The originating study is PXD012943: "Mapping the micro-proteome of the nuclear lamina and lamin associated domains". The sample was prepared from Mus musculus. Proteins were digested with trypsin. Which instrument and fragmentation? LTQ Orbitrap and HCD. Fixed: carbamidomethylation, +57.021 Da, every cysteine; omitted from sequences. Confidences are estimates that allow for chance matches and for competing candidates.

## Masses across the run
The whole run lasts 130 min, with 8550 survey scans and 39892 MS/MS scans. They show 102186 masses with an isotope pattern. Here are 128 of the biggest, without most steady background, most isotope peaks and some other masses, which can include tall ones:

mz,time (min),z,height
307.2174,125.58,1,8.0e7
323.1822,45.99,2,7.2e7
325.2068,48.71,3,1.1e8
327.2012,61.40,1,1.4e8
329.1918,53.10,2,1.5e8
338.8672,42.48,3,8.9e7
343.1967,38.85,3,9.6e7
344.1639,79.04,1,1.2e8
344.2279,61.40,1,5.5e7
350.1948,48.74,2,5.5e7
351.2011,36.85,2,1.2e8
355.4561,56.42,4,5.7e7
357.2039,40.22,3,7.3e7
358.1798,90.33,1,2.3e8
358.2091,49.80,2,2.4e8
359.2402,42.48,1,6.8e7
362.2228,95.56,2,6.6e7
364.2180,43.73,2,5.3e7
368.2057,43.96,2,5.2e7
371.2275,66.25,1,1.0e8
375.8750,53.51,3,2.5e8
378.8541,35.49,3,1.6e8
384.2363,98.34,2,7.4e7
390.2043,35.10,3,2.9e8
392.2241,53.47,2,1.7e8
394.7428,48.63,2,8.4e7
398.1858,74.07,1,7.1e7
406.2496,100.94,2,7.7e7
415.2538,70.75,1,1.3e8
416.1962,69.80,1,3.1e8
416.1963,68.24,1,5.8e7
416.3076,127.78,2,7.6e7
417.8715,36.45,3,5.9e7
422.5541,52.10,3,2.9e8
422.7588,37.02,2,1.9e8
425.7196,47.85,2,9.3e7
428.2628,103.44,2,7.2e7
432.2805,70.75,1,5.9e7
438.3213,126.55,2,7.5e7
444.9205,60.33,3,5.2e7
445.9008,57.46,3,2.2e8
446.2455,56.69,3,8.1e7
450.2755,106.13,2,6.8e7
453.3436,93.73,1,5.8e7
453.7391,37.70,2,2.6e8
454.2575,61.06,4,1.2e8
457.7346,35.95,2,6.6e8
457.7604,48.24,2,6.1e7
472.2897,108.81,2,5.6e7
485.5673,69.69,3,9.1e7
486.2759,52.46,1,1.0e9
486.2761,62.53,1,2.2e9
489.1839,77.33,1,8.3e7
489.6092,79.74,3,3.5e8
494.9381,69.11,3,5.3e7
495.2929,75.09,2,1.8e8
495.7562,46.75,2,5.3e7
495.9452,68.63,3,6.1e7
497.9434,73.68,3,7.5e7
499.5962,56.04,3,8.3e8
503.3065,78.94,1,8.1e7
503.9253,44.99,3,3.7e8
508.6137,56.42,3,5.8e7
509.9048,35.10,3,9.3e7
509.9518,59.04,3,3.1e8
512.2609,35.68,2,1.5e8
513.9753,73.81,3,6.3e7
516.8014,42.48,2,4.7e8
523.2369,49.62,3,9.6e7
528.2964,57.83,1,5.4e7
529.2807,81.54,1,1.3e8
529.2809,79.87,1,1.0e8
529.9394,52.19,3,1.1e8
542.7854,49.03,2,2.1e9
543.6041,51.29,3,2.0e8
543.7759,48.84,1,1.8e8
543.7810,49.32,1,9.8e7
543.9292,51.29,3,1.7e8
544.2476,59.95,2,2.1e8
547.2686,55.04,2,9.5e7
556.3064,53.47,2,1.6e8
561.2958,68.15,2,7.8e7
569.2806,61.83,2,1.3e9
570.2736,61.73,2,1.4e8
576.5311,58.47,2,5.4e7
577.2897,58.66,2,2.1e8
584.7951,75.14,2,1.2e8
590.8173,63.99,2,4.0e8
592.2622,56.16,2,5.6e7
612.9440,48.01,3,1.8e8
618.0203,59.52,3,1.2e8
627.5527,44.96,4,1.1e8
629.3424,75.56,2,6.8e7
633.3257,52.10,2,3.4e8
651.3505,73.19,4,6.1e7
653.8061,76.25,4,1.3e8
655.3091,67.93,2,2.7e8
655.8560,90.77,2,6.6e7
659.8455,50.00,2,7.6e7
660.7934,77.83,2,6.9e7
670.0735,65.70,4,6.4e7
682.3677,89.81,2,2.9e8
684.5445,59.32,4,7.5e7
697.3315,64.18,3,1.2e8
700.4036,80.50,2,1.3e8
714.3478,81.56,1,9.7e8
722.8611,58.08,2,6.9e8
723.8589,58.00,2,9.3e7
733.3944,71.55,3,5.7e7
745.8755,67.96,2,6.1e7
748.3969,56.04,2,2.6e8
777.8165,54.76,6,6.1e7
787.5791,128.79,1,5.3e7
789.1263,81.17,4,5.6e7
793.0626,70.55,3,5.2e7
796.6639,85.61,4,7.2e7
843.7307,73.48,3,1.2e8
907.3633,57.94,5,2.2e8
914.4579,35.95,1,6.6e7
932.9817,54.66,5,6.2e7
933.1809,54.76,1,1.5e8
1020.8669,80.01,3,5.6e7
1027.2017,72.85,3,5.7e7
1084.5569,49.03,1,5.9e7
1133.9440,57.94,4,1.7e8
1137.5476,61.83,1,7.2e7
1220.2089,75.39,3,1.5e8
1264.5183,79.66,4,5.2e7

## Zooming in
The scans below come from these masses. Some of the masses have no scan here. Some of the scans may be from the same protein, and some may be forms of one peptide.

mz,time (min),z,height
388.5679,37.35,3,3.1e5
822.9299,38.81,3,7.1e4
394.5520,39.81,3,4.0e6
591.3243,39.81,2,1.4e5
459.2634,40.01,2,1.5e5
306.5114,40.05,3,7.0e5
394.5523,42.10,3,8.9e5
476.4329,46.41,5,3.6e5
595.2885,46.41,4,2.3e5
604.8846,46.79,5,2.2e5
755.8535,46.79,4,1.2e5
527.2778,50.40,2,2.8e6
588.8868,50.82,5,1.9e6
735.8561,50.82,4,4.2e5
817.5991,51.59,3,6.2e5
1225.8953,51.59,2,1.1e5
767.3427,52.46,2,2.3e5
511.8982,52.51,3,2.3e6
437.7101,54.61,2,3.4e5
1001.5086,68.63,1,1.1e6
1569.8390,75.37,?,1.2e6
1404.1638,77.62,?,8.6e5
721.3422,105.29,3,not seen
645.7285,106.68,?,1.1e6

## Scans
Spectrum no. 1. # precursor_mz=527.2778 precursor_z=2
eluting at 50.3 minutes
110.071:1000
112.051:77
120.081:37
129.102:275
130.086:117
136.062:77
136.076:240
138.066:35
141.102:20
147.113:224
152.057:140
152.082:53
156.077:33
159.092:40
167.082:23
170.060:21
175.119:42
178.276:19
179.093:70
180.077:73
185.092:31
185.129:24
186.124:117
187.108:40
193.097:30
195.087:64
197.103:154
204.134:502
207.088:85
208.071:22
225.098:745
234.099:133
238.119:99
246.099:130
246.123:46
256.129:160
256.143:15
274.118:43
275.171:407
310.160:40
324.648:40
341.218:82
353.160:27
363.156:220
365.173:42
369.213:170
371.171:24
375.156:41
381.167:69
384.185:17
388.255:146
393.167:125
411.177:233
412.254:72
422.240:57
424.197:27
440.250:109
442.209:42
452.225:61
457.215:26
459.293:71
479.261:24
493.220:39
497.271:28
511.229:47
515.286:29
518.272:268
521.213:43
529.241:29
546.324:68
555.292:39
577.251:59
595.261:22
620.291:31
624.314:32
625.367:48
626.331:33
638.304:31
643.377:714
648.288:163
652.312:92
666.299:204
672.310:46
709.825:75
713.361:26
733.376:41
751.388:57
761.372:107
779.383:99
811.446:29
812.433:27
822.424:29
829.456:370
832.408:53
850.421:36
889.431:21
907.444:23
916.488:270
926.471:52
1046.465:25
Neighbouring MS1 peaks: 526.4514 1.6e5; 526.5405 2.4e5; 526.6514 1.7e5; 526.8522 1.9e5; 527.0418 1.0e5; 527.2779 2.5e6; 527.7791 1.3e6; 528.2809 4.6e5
Candidates:
1. HSWPSALAGK [99%]
From: Ribosome biogenesis regulatory protein homolog (Rrs1, Q9CYH6)
Matched peaks:
110.07	immonium H
129.10	y1-18
130.09	y1-17
147.11	y1
159.09	immonium W
167.08	int. PS-18
185.09	int. PS
185.13	int. AL
186.12	y2-18
187.11	y2-17
197.10	a2
204.13	y2
207.09	b2-18
225.10	b2
238.12	int. PSA-18
246.12	int. SW-28
256.13	int. PSA
274.12	int. SW
275.17	y3
324.65	b6-18^2
353.16	int. SWP-18
369.21	int. PSAL
371.17	int. SWP
388.26	y4
393.17	b3-18
411.18	b3
440.25	int. PSALA
442.21	int. WPSA
459.29	y5
497.27	int. PSALAG
518.27	parent-18^2
546.32	y6
577.25	b5-18
595.26	b5
625.37	y7-18
638.30	a6
643.38	y7
648.29	b6-18
666.30	b6
751.39	a7
761.37	b7-18
779.38	b7
811.45	y8-18
812.43	y8-17
822.42	a8
829.46	y8
832.41	b8-18
850.42	b8
889.43	b9-18
907.44	b9
916.49	y9

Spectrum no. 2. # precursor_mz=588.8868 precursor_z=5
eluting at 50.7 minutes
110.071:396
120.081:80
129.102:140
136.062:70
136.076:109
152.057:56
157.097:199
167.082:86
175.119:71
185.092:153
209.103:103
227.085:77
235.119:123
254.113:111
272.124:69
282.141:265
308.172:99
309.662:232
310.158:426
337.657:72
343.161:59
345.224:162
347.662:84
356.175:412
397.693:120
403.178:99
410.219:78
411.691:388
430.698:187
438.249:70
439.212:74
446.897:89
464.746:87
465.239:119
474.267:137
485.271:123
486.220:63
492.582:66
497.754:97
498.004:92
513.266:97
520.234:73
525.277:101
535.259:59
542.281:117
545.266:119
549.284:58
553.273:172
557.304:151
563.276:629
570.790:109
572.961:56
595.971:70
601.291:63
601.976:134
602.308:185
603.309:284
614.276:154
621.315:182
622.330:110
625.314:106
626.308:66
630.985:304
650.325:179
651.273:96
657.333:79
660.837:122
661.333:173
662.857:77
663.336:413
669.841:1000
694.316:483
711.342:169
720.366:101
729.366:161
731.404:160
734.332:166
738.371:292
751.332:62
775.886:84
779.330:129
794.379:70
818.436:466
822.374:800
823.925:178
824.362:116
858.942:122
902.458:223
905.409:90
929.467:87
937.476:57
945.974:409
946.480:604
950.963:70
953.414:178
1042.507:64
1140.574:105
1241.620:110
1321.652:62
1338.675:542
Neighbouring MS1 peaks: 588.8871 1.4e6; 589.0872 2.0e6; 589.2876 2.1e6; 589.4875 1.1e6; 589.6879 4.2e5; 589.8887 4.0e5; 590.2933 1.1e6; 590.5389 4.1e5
Candidates:
1. AHK(+226.08)MQMPSSAGLHPTGHQSKEELGR [90%]
From: Ribosome biogenesis regulatory protein homolog (Rrs1, Q9CYH6)
Matched peaks:
110.07	immonium H
157.10	int. PS-28
167.08	int. PS-18
175.12	y1
185.09	int. PS
209.10	b2
235.12	int. HP
254.11	int. PSS-18
272.12	int. PSS
282.14	b3^2
308.17	int. GLH
343.16	int. PSSA
345.22	y3
347.66	b4^2
403.18	b5-17^2
411.69	b5^2
446.90	y12^3
464.75	y8-18^2
465.24	y8-17^2
474.27	y4
486.22	int. K(+226.08)M
492.58	y13^3
513.27	int. PSSAGL
542.28	y9^2
545.27	b3-18
549.28	y15^3
563.28	b3
570.79	y10^2
572.96	y16^3
601.98	y17^3
602.31	y17^3 isotope
603.31	y5
614.28	int. K(+226.08)MQ
621.32	y11^2
630.99	y18^3
660.84	y12-18^2
661.33	y12-17^2
663.34	y19^3
669.84	y12^2
694.32	b4
729.37	y13-18^2
731.40	y6
738.37	y13^2
751.33	int. HK(+226.08)MQ
794.38	a5
818.44	y7
822.37	b5
858.94	y16^2
902.46	y17^2
929.47	y8-17
945.97	y18^2
946.48	y18^2 isotope
953.41	b6
1140.57	y10
1241.62	y11
1321.65	y12-17
1338.68	y12

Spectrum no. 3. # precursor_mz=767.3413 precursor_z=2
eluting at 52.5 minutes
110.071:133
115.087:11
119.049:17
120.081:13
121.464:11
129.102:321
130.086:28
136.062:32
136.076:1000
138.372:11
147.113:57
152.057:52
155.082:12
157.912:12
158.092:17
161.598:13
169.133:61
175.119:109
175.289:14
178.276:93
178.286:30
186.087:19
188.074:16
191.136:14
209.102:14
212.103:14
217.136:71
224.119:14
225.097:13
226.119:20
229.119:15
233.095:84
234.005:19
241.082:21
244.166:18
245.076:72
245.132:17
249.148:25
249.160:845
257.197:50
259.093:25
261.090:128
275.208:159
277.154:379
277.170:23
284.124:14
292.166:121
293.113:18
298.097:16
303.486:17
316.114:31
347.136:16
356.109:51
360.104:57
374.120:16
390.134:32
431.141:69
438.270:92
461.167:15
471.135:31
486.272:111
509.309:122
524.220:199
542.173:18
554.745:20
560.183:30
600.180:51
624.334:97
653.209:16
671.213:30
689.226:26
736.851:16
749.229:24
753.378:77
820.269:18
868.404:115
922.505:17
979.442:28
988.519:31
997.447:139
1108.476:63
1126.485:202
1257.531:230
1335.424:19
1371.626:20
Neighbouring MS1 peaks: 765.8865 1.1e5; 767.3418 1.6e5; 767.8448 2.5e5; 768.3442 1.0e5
Candidates:
1. YLMEEDEDAYKK [99%]
From: Large ribosomal subunit protein uL18 (Rpl5, P47962)
Matched peaks:
129.10	y1-18
130.09	y1-17
136.08	immonium Y
147.11	y1
217.14	int. LM-28
233.10	int. ME-28
241.08	int. EE-18
245.08	int. ED
245.13	int. LM
249.16	a2
257.20	y2-18
259.09	int. EE
261.09	int. ME
275.21	y2
277.15	b2
292.17	int. YK
316.11	int. EDA
356.11	int. EED-18
360.10	int. DED
374.12	int. EED
390.13	int. MEE
431.14	int. DEDA
438.27	y3
509.31	y4
554.75	y9-18^2
624.33	y5
753.38	y6
868.40	y7
979.44	y8-18
997.45	y8
1108.48	y9-18
1126.49	y9
1257.53	y10

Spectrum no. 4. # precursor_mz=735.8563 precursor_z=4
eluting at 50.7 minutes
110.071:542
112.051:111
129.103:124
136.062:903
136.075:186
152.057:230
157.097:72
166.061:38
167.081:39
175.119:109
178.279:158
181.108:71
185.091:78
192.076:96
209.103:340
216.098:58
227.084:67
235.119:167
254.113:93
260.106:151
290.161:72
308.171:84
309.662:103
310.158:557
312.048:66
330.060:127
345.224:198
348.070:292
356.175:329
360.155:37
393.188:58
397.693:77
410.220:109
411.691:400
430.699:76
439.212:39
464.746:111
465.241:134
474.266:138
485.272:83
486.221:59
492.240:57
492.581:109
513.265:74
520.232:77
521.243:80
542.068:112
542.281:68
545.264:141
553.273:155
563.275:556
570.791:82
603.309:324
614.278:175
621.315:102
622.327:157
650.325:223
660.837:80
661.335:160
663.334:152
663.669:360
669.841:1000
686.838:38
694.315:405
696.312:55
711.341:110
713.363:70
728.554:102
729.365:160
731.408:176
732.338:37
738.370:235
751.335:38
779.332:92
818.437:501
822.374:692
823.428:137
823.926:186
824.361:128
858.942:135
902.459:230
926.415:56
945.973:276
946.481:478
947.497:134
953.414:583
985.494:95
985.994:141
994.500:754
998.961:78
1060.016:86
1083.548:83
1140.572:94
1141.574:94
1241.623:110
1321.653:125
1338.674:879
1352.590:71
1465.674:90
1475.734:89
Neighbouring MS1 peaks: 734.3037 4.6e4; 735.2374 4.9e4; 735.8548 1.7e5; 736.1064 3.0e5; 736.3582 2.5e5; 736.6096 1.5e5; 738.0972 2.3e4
The same neutral mass as scan 2, at another charge and at about the same time. Recurring here: scan 2's y12, y12^2, y13^2, y13^3, y16^2, y17^2, y18^2 and y19^3.
Candidates:
1. AHK(+226.08)MQMPSSAGLHPTGHQSKEELGR [90%]
From: Ribosome biogenesis regulatory protein homolog (Rrs1, Q9CYH6)
Matched peaks:
110.07	immonium H
157.10	int. PS-28
167.08	int. PS-18
175.12	y1
181.11	a2
185.09	int. PS
209.10	b2
216.10	int. QS
235.12	int. HP
260.11	int. MQ
308.17	int. GLH
345.22	y3
393.19	int. HPTG
411.69	b5^2
464.75	y8-18^2
465.24	y8-17^2
474.27	y4
486.22	int. K(+226.08)M
492.24	int. HK(+226.08)
492.58	y13^3
513.27	int. PSSAGL
521.24	int. PTGHQ
542.28	y9^2
545.26	b3-18
563.28	b3
570.79	y10^2
603.31	y5
614.28	int. K(+226.08)MQ
621.32	y11^2
660.84	y12-18^2
663.33	y19^3
669.84	y12^2
694.32	b4
729.37	y13-18^2
731.41	y6
738.37	y13^2
751.34	int. HK(+226.08)MQ
818.44	y7
822.37	b5
823.43	y15^2
823.93	y15^2 isotope
858.94	y16^2
902.46	y17^2
945.97	y18^2
946.48	y18^2 isotope
953.41	b6
985.49	y19-18^2
985.99	y19-17^2
994.50	y19^2
1060.02	y20^2
1083.55	y9
1140.57	y10
1141.57	y10 isotope
1241.62	y11
1321.65	y12-17
1338.67	y12
1352.59	b11
1465.67	b12
1475.73	y13

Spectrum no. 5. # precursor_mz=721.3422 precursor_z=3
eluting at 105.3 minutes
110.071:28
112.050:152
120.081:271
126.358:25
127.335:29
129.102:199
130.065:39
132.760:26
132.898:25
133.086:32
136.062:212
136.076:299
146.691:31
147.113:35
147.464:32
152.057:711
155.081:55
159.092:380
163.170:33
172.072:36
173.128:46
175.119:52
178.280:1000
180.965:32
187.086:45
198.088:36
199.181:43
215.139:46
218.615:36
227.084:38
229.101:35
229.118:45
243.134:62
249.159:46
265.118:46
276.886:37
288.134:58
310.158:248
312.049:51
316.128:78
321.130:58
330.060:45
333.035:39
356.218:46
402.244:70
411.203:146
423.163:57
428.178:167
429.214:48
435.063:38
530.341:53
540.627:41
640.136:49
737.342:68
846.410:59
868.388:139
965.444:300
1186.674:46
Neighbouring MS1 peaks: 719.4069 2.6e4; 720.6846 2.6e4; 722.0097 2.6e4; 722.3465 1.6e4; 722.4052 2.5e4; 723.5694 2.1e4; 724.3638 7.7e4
Candidates:
1. EWLIEVPGSADPMEDQFAK [90%]
From: Ribosome biogenesis regulatory protein homolog (Rrs1, Q9CYH6)
Matched peaks:
120.08	immonium F
129.10	y1-18
147.11	y1
159.09	immonium W
288.13	a2
316.13	b2
356.22	int. LIE
411.20	b3-18
428.18	int. PGSAD
429.21	b3
737.34	y6
868.39	y7
965.44	y8

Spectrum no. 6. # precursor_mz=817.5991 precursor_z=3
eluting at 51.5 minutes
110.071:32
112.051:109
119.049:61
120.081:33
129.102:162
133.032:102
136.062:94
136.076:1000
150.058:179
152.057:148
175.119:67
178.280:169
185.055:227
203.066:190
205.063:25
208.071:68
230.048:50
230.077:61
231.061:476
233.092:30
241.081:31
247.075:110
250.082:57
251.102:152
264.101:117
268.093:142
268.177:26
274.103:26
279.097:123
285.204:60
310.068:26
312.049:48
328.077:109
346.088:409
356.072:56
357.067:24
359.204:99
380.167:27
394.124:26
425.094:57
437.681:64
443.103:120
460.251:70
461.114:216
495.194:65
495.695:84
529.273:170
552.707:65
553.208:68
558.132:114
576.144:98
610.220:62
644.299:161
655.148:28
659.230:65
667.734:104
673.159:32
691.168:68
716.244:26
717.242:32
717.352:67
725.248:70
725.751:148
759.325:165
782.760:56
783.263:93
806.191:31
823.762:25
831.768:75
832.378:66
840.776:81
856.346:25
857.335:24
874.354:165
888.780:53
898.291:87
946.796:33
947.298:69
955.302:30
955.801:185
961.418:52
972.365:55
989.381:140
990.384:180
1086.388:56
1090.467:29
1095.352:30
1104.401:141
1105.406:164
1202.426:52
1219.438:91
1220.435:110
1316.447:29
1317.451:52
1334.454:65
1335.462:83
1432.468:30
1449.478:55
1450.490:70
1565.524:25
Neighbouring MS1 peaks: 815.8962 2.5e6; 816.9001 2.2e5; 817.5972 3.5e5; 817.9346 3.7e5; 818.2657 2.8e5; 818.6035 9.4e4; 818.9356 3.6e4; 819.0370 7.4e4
Candidates:
1. KREDDDDDDDDDDDDDYDNM [99%]
From: Transcription initiation factor TFIID subunit 9 (Taf9, Q8VI33)
Matched peaks:
136.08	immonium Y
150.06	y1
247.08	y2-17
264.10	y2
268.18	b2-17
285.20	b2
346.09	int. DDD
380.17	b6^2
394.12	int. DDY
437.68	b7^2
461.11	int. DDDD
495.19	b8^2
529.27	b4
552.71	b9^2
553.21	b9^2 isotope
610.22	b10^2
644.30	b5
667.73	b11^2
716.24	b12-18^2
725.25	b12^2
759.33	b6
782.76	b13^2
783.26	b13^2 isotope
831.77	b14-17^2
856.35	b7-18
857.34	b7-17
874.35	b7
888.78	b15-18^2
946.80	b16-17^2
947.30	b16-17^2 isotope
955.30	b16^2
989.38	b8
1086.39	b9-18
1104.40	b9
1105.41	b9 isotope
1219.44	b10
1220.44	b10 isotope
1316.45	b11-18
1334.45	b11
1335.46	b11 isotope
1432.47	b12-17
1449.48	b12
1450.49	b12 isotope
Probably co-isolated: SKLPEYSQTAEEEEDQETPSR/3 at m/z 818.37, with y1 175.12, y3 359.20, y4 460.25, y6 717.35, y7 832.38, y8 961.42, y9 1090.47

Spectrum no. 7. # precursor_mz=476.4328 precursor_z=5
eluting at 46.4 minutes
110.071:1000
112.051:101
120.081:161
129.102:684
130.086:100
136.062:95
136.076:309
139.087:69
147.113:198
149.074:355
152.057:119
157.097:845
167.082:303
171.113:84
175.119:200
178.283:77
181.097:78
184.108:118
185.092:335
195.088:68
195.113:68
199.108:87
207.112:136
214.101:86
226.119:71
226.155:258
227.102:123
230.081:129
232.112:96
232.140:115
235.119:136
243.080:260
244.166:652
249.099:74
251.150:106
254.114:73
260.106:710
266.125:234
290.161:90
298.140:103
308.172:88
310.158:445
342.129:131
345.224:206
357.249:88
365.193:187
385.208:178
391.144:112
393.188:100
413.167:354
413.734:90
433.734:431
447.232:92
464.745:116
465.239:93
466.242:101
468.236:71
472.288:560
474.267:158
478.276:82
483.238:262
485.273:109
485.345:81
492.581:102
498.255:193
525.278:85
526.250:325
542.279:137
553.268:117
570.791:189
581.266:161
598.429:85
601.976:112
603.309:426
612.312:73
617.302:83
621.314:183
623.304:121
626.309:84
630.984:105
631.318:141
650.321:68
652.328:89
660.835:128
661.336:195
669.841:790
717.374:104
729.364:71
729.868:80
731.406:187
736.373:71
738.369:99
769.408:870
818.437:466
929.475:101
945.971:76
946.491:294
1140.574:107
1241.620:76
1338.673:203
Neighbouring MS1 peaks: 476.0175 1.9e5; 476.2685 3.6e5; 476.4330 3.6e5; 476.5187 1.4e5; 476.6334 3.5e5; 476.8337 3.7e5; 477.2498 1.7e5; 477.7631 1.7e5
Compared with scan 4, the neutral mass is about 562.27 Da lighter. The peaks in common include that scan's y10^2, y11, y11^2, y12, y12^2, y13^2, y13^3 and y18^2. Moved by the same mass: scan 4's b5 to 260.11 (b2 here), b6 to 391.14 (b3 here).
Candidates:
1. MQMPSSAGLHPTGHQSKEELGR [99%]
From: Ribosome biogenesis regulatory protein homolog (Rrs1, Q9CYH6)
Matched peaks:
110.07	immonium H
175.12	y1
232.11	a2
232.14	y2
243.08	b2-17
260.11	b2
308.17	int. GLH
345.22	y3
391.14	b3
393.19	int. HPTG
464.75	y8-18^2
465.24	y8-17^2
474.27	y4
492.58	y13^3
542.28	y9^2
570.79	y10^2
601.98	y17^3
603.31	y5
612.31	y11-18^2
621.31	y11^2
630.98	y18^3
631.32	y18^3 isotope
660.84	y12-18^2
661.34	y12-18^2 isotope
669.84	y12^2
729.36	y13-18^2
729.87	y13-18^2 isotope
731.41	y6
738.37	y13^2
818.44	y7
929.48	y8-17
945.97	y18^2
946.49	y8
1140.57	y10
1241.62	y11
1338.67	y12
Probably co-isolated: HQVSEPKEPEAAIKLPK/4 at m/z 476.02, with y1 147.11, y2 244.17, b2 266.13, y3 357.25, b3 365.19, y4 485.35, b5 581.27, y5 598.43

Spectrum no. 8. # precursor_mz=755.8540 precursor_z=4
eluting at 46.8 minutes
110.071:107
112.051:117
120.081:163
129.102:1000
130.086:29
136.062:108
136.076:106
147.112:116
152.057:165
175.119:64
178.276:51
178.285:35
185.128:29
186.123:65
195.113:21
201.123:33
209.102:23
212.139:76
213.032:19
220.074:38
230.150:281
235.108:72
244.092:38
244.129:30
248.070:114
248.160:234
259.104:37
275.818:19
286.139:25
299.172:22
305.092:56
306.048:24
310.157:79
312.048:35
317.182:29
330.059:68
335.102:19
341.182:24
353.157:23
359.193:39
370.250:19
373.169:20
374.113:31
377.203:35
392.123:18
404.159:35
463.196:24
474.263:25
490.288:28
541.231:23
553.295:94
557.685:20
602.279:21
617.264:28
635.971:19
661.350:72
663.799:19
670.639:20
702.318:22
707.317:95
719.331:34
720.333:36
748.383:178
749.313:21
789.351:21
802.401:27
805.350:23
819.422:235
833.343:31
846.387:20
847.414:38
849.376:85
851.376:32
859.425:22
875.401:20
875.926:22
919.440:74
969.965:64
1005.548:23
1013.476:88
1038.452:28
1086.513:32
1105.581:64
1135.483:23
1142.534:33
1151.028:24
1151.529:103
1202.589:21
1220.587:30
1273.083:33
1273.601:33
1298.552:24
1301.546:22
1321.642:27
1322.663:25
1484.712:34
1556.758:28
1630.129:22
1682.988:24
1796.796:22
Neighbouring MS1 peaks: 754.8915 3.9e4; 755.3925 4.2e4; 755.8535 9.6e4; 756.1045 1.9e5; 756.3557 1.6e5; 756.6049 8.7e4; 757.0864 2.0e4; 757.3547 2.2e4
Candidates:
1. TKSCSGVEFSTSGHAYTDTGKASGNLETK [99%]
From: Non-selective voltage-gated ion channel VDAC3 (Vdac3, Q60931)
Matched peaks:
110.07	immonium H
120.08	immonium F
129.10	y1-18
130.09	y1-17
136.08	immonium Y
147.11	y1
212.14	b2-18
230.15	b2
244.13	int. SGV
248.16	y2
259.10	int. SGN
286.14	int. GVE
299.17	b3-18
305.09	int. CSG
317.18	b3
335.10	int. SCS
353.16	int. SGHA
359.19	y3-18
373.17	int. SGVE
377.20	y3
392.12	int. SCSG
404.16	int. CSGV
463.20	int. KSCS
474.26	y9^2
490.29	y4
553.30	y11^2
661.35	y6
702.32	b7-18
720.33	b7
748.38	y7
802.40	y8-17
819.42	y8
849.38	b8
1086.51	y21^2
1105.58	y11
1151.03	y22^2
1202.59	y12-18
1484.71	y14

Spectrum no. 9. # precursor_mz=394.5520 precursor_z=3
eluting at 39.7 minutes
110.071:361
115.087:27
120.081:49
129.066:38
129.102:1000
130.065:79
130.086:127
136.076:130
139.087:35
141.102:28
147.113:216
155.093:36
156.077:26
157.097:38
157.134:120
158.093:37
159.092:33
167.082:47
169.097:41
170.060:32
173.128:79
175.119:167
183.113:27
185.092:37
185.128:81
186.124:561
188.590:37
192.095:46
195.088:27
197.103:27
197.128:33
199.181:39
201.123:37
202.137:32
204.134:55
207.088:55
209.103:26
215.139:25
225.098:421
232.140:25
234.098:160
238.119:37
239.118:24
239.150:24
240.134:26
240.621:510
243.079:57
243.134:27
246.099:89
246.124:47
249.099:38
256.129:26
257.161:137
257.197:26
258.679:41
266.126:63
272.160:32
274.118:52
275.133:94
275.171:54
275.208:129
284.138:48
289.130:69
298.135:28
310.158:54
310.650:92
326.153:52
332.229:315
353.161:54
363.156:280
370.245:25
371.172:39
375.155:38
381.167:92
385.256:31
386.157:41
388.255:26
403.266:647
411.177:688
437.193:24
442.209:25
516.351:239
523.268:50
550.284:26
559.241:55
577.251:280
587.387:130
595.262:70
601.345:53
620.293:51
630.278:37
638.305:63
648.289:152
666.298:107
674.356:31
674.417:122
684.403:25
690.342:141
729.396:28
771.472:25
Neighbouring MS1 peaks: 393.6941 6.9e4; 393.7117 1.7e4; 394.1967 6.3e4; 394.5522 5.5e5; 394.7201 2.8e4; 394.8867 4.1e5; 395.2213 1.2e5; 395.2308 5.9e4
Compared with scan 1, this peptide measures about 128.09 Da heavier. Shared peaks include scan 1's b2, b3, b5, b6 and y1. Moved by the same mass: that scan's y2 to 332.23 (y3 here), y3 to 403.27 (y4 here), y4 to 516.35 (y5 here), y5 to 587.39 (y6 here), y6 to 674.42 (y7 here).
Candidates:
1. HSWPSALAGKK [99%]
From: Ribosome biogenesis regulatory protein homolog (Rrs1, Q9CYH6)
Matched peaks:
110.07	immonium H
129.07	int. AG
129.10	y1-18
130.09	y1-17
147.11	y1
157.10	int. PS-28
157.13	int. AL-28
159.09	immonium W
167.08	int. PS-18
185.09	int. PS
185.13	int. AL
186.12	int. GK
197.10	a2
202.14	y4^2
207.09	b2-18
225.10	b2
238.12	int. PSA-18
246.12	int. SW-28
256.13	int. PSA
257.16	int. AGK
257.20	y2-18
258.68	y5^2
272.16	int. SAL
274.12	int. SW
275.21	y2
284.14	int. WP
289.13	b5-18^2
298.14	b5^2
332.23	y3
353.16	int. SWP-18
370.25	int. LAGK
371.17	int. SWP
385.26	y4-18
403.27	y4
411.18	b3
442.21	int. WPSA
516.35	y5
577.25	b5-18
587.39	y6
595.26	b5
638.31	a6
648.29	b6-18
666.30	b6
674.42	y7
771.47	y8

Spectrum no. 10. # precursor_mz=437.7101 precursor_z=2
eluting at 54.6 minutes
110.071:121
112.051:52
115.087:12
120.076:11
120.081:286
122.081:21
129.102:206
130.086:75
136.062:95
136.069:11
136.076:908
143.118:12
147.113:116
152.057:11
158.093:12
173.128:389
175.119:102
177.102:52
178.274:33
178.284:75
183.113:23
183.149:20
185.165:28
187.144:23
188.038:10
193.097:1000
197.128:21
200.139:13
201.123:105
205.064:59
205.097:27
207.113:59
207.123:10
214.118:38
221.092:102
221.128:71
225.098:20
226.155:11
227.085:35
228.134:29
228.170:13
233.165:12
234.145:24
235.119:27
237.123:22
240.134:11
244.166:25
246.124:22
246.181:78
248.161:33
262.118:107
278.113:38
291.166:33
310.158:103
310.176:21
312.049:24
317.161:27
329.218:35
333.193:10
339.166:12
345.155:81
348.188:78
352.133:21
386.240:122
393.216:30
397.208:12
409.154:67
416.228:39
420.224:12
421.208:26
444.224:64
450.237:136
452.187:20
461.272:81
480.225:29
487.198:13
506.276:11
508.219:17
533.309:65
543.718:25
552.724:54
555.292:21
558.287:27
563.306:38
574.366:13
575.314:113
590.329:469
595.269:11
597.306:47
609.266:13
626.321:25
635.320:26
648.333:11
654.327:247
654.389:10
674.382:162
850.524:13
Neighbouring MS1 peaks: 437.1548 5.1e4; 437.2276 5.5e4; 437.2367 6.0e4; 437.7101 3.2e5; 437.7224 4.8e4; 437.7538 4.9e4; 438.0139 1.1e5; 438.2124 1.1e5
Candidates:
1. GYGFGM(+15.99)VK [99%]
From: Non-selective voltage-gated ion channel VDAC3 (Vdac3, Q60931)
Matched peaks:
120.08	immonium F
129.10	y1-18
130.09	y1-17
136.08	immonium Y
147.11	y1
177.10	int. GF-28
193.10	a2
205.06	int. GM(+15.99)
205.10	int. GF
221.09	b2
228.17	y2-18
246.18	y2
262.12	int. GFG
278.11	b3
329.22	y3-64
352.13	int. FGM(+15.99)
386.24	y4-64
393.22	y3
409.15	int. GFGM(+15.99)
450.24	y4
533.31	y5-64
590.33	y6-64
597.31	y5
654.33	y6

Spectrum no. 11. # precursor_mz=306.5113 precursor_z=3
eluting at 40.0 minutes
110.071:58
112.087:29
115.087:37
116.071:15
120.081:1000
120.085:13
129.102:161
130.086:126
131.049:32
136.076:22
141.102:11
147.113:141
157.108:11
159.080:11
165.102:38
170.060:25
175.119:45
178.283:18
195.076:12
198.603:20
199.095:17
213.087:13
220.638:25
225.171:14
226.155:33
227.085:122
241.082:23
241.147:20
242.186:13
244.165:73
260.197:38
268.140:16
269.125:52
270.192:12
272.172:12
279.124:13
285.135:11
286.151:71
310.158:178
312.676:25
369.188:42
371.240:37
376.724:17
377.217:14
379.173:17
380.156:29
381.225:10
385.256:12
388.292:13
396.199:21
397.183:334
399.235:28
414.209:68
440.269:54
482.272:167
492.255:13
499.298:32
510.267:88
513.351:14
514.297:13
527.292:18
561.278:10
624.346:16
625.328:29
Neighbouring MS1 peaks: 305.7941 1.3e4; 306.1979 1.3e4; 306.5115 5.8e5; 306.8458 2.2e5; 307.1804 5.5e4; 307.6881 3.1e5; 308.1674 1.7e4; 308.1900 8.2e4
Candidates:
1. FQERLPK [95%]
From: Ribosome biogenesis regulatory protein homolog (Rrs1, Q9CYH6)
Matched peaks:
112.09	immonium R-17
120.08	immonium F
129.10	y1-18
130.09	y1-17
147.11	y1
226.16	y2-18
244.17	y2
376.72	y6-18^2
377.22	y6-17^2
381.23	int. ERL-18
396.20	int. QER-18
399.24	int. ERL
414.21	int. QER
513.35	y4
527.29	int. QERL
561.28	b4

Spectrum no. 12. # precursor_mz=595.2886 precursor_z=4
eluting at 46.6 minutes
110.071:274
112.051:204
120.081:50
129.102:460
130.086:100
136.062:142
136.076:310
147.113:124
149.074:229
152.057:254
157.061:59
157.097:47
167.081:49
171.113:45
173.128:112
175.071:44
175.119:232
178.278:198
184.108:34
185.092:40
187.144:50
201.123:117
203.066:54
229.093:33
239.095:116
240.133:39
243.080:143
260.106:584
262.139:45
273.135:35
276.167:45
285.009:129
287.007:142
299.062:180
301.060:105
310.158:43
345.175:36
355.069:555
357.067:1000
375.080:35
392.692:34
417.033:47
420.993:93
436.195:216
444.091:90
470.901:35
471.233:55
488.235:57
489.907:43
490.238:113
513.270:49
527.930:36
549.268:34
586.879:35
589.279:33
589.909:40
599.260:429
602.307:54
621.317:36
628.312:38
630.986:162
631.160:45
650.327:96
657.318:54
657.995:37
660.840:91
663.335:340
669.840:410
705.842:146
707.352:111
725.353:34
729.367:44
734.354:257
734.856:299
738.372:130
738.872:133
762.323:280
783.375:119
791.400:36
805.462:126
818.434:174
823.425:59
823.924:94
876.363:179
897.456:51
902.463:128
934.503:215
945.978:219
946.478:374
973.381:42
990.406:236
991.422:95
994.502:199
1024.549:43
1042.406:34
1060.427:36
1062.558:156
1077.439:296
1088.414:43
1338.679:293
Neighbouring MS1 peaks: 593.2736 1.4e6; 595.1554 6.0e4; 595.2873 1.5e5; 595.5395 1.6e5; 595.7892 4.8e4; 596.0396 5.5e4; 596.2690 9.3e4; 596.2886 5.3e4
The same neutral mass as scan 7, at another charge and at about the same time. The peaks in common include scan 7's y1, y7, y11^2, y12, y12^2, y13^2, y18^2 and y18^3.
Candidates:
1. MQMPSSAGLHPTGHQSKEELGR [99%]
From: Ribosome biogenesis regulatory protein homolog (Rrs1, Q9CYH6)
Matched peaks:
110.07	immonium H
175.12	y1
243.08	b2-17
260.11	b2
345.18	int. SKE
513.27	int. PSSAGL
621.32	y11^2
630.99	y18^3
660.84	y12-18^2
663.34	y19^3
669.84	y12^2
729.37	y13-18^2
738.37	y13^2
738.87	y13^2 isotope
818.43	y7
823.43	y15^2
823.92	y15^2 isotope
902.46	y17^2
945.98	y18^2
946.48	y18^2 isotope
994.50	y19^2
1338.68	y12

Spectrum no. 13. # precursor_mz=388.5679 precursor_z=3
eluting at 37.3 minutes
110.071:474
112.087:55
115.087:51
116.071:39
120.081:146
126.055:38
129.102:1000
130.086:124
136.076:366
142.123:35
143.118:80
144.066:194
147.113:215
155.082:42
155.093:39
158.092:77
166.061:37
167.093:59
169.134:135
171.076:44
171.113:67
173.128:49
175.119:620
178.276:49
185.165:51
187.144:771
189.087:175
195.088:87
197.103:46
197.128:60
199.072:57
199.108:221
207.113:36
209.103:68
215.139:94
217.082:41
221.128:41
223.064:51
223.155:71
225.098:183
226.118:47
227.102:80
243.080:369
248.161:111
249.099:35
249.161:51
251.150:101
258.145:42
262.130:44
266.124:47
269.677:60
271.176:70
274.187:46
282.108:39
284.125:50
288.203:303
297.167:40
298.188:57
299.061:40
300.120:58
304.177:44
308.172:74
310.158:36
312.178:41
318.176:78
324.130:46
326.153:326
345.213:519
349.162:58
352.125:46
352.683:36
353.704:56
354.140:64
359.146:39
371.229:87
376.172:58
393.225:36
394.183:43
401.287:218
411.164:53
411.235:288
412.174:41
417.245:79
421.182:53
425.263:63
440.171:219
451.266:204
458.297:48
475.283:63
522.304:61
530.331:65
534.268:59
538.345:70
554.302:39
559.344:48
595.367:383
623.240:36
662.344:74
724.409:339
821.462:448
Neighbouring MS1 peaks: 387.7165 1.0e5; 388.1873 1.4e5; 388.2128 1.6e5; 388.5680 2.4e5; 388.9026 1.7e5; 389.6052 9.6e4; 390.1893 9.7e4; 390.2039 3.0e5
Candidates:
1. TLKPEGHILR [99%]
From: Ribosome biogenesis protein NOP53 (Nop53, Q8BK35)
Matched peaks:
110.07	immonium H
112.09	immonium R-17
158.09	y1-17
175.12	y1
187.14	a2
197.13	b2-18
215.14	b2
269.68	y4^2
271.18	y2-17
284.13	int. PEG
288.20	y2
298.19	y5^2
308.17	int. GHI
324.13	int. EGH
353.70	y6-18^2
401.29	y3
411.24	y7^2
421.18	int. PEGH
475.28	y8^2
534.27	int. PEGHI
538.35	y4
595.37	y5
724.41	y6
821.46	y7

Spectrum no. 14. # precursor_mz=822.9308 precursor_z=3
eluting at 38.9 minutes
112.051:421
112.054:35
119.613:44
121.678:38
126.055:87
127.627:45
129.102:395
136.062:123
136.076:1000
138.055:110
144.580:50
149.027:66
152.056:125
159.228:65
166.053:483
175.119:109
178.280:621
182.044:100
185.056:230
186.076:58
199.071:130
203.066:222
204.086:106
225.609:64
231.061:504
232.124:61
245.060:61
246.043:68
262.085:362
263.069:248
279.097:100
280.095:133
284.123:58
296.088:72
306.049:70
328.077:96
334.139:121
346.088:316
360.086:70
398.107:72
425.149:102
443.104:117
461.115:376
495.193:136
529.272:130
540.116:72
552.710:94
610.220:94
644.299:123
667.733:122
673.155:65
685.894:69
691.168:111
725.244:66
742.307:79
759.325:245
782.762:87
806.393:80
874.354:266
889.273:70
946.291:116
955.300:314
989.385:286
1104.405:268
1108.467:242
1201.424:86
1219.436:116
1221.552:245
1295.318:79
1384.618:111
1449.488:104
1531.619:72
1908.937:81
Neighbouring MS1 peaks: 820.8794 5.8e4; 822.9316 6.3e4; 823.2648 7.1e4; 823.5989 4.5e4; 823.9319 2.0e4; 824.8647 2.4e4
Relative to scan 6, the neutral mass is about 16.00 Da heavier. The peaks in common include that scan's b9^2, b10, b10^2, b11^2, b12, b12^2, b13^2 and b16^2. Shifted by that mass: scan 6's y1 to 166.05, y2 to 280.10.
Candidates:
1. KREDDDDDDDDDDDDDYDNM(+15.99) [99%]
From: Transcription initiation factor TFIID subunit 9 (Taf9, Q8VI33)
Matched peaks:
136.08	immonium Y
166.05	y1
262.09	y2-18
263.07	y2-17
280.10	y2
346.09	int. DDD
461.12	int. DDDD
495.19	b8^2
529.27	b4
552.71	b9^2
610.22	b10^2
644.30	b5
667.73	b11^2
725.24	b12^2
759.33	b6
782.76	b13^2
874.35	b7
889.27	b15-17^2
946.29	b16-18^2
955.30	b16^2
989.39	b8
1104.41	b9
1201.42	b10-18
1219.44	b10
1449.49	b12

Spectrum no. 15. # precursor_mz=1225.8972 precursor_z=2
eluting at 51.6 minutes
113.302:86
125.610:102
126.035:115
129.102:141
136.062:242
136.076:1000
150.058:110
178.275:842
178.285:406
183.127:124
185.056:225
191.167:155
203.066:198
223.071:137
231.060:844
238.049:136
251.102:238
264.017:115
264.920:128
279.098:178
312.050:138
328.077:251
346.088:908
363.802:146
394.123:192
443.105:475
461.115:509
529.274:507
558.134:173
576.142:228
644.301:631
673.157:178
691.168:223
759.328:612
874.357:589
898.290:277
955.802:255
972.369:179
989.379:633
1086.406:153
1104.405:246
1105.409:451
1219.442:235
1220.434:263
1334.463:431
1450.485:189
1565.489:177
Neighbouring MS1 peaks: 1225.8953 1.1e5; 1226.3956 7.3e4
The same neutral mass as scan 6, at another charge and at about the same time. The peaks in common include that scan's b5, b6, b7, b8, b9, b10, b11 and y1.
Candidates:
1. KREDDDDDDDDDDDDDYDNM [90%]
From: Transcription initiation factor TFIID subunit 9 (Taf9, Q8VI33)
Matched peaks:
136.08	immonium Y
150.06	y1
346.09	int. DDD
394.12	int. DDY
461.12	int. DDDD
529.27	b4
644.30	b5
759.33	b6
874.36	b7
989.38	b8
1086.41	b9-18
1104.41	b9
1219.44	b10
1334.46	b11

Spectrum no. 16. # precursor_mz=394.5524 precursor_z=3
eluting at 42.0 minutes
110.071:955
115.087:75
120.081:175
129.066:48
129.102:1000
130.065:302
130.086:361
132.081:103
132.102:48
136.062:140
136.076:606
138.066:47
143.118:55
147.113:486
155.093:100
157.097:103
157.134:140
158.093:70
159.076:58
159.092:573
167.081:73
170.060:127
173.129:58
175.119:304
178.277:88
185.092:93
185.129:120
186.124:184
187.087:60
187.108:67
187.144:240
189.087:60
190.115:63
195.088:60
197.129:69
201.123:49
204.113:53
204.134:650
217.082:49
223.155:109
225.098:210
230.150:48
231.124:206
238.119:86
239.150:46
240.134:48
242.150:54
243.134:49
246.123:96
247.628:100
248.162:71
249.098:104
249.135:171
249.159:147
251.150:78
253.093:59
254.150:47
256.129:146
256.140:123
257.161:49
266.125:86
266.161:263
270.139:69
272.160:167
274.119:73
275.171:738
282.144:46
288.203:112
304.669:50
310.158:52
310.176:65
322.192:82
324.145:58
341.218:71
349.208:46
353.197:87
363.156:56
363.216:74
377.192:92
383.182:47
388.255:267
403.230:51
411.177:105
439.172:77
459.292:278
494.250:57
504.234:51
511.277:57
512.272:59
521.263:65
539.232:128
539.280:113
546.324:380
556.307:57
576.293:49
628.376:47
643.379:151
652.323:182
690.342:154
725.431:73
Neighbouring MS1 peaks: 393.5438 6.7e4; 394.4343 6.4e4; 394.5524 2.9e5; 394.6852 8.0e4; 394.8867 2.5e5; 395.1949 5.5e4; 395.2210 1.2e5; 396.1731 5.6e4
Relative to scan 1, the neutral mass is about 128.09 Da heavier. Recurring here: that scan's y1, y2, y3, y4, y5, y6 and y7. Moved by the same mass: scan 1's b2 to 353.20 (b3 here).
Candidates:
1. KHSWPSALAGK [99%]
From: Ribosome biogenesis regulatory protein homolog (Rrs1, Q9CYH6)
Matched peaks:
110.07	immonium H
129.10	y1-18
130.09	y1-17
147.11	y1
159.09	immonium W
186.12	y2-18
187.11	y2-17
204.13	y2
230.15	y5^2
238.12	int. PSA-18
242.15	int. LAG
249.14	b2-17
254.15	int. SAL-18
256.13	int. PSA
257.16	y3-18
266.16	b2
270.14	b4^2
272.16	int. SAL
275.17	y3
322.19	y7^2
353.20	b3
388.26	y4
411.18	int. HSW
459.29	y5
521.26	b4-18
546.32	y6
643.38	y7

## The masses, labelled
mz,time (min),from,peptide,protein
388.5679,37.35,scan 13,TLKPEGHILR,Nop53
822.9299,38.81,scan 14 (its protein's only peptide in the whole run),KREDDDDDDDDDDDDDYDNM(+15.99),Taf9 (rests on one peptide)
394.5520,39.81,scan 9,HSWPSALAGKK,Rrs1
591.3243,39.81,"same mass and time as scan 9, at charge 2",HSWPSALAGKK,Rrs1
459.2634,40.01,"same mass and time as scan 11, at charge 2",FQERLPK,Rrs1
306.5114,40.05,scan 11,FQERLPK,Rrs1
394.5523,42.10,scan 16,KHSWPSALAGK,Rrs1
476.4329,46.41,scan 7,MQMPSSAGLHPTGHQSKEELGR,Rrs1
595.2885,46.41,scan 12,MQMPSSAGLHPTGHQSKEELGR,Rrs1
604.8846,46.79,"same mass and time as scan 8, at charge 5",TKSCSGVEFSTSGHAYTDTGKASGNLETK,Vdac3
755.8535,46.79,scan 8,TKSCSGVEFSTSGHAYTDTGKASGNLETK,Vdac3
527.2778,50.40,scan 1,HSWPSALAGK,Rrs1
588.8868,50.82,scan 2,AHK(+226.08)MQMPSSAGLHPTGHQSKEELGR,Rrs1
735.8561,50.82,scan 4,AHK(+226.08)MQMPSSAGLHPTGHQSKEELGR,Rrs1
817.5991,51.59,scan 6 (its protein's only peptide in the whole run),KREDDDDDDDDDDDDDYDNM,Taf9 (rests on one peptide)
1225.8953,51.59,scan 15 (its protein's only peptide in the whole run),KREDDDDDDDDDDDDDYDNM,Taf9 (rests on one peptide)
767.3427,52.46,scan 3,YLMEEDEDAYKK,Rpl5
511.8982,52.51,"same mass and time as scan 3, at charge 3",YLMEEDEDAYKK,Rpl5
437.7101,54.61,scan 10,GYGFGM(+15.99)VK,Vdac3
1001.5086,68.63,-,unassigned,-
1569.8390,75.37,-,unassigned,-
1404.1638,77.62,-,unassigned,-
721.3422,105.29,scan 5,EWLIEVPGSADPMEDQFAK,Rrs1
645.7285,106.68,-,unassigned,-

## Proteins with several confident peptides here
- Scans 1, 2, 4, 5, 7, 9, 11, 12 and 16: 7 peptides of Ribosome biogenesis regulatory protein homolog (Rrs1, Q9CYH6). These scans cover residues 155-173, 196-220, 235-241 and 342-353 of its 365 residues.
- Scans 8 and 10: 2 peptides of Non-selective voltage-gated ion channel VDAC3 (Vdac3, Q60931). These scans cover residues 21-28 and 33-61 of its 283 residues.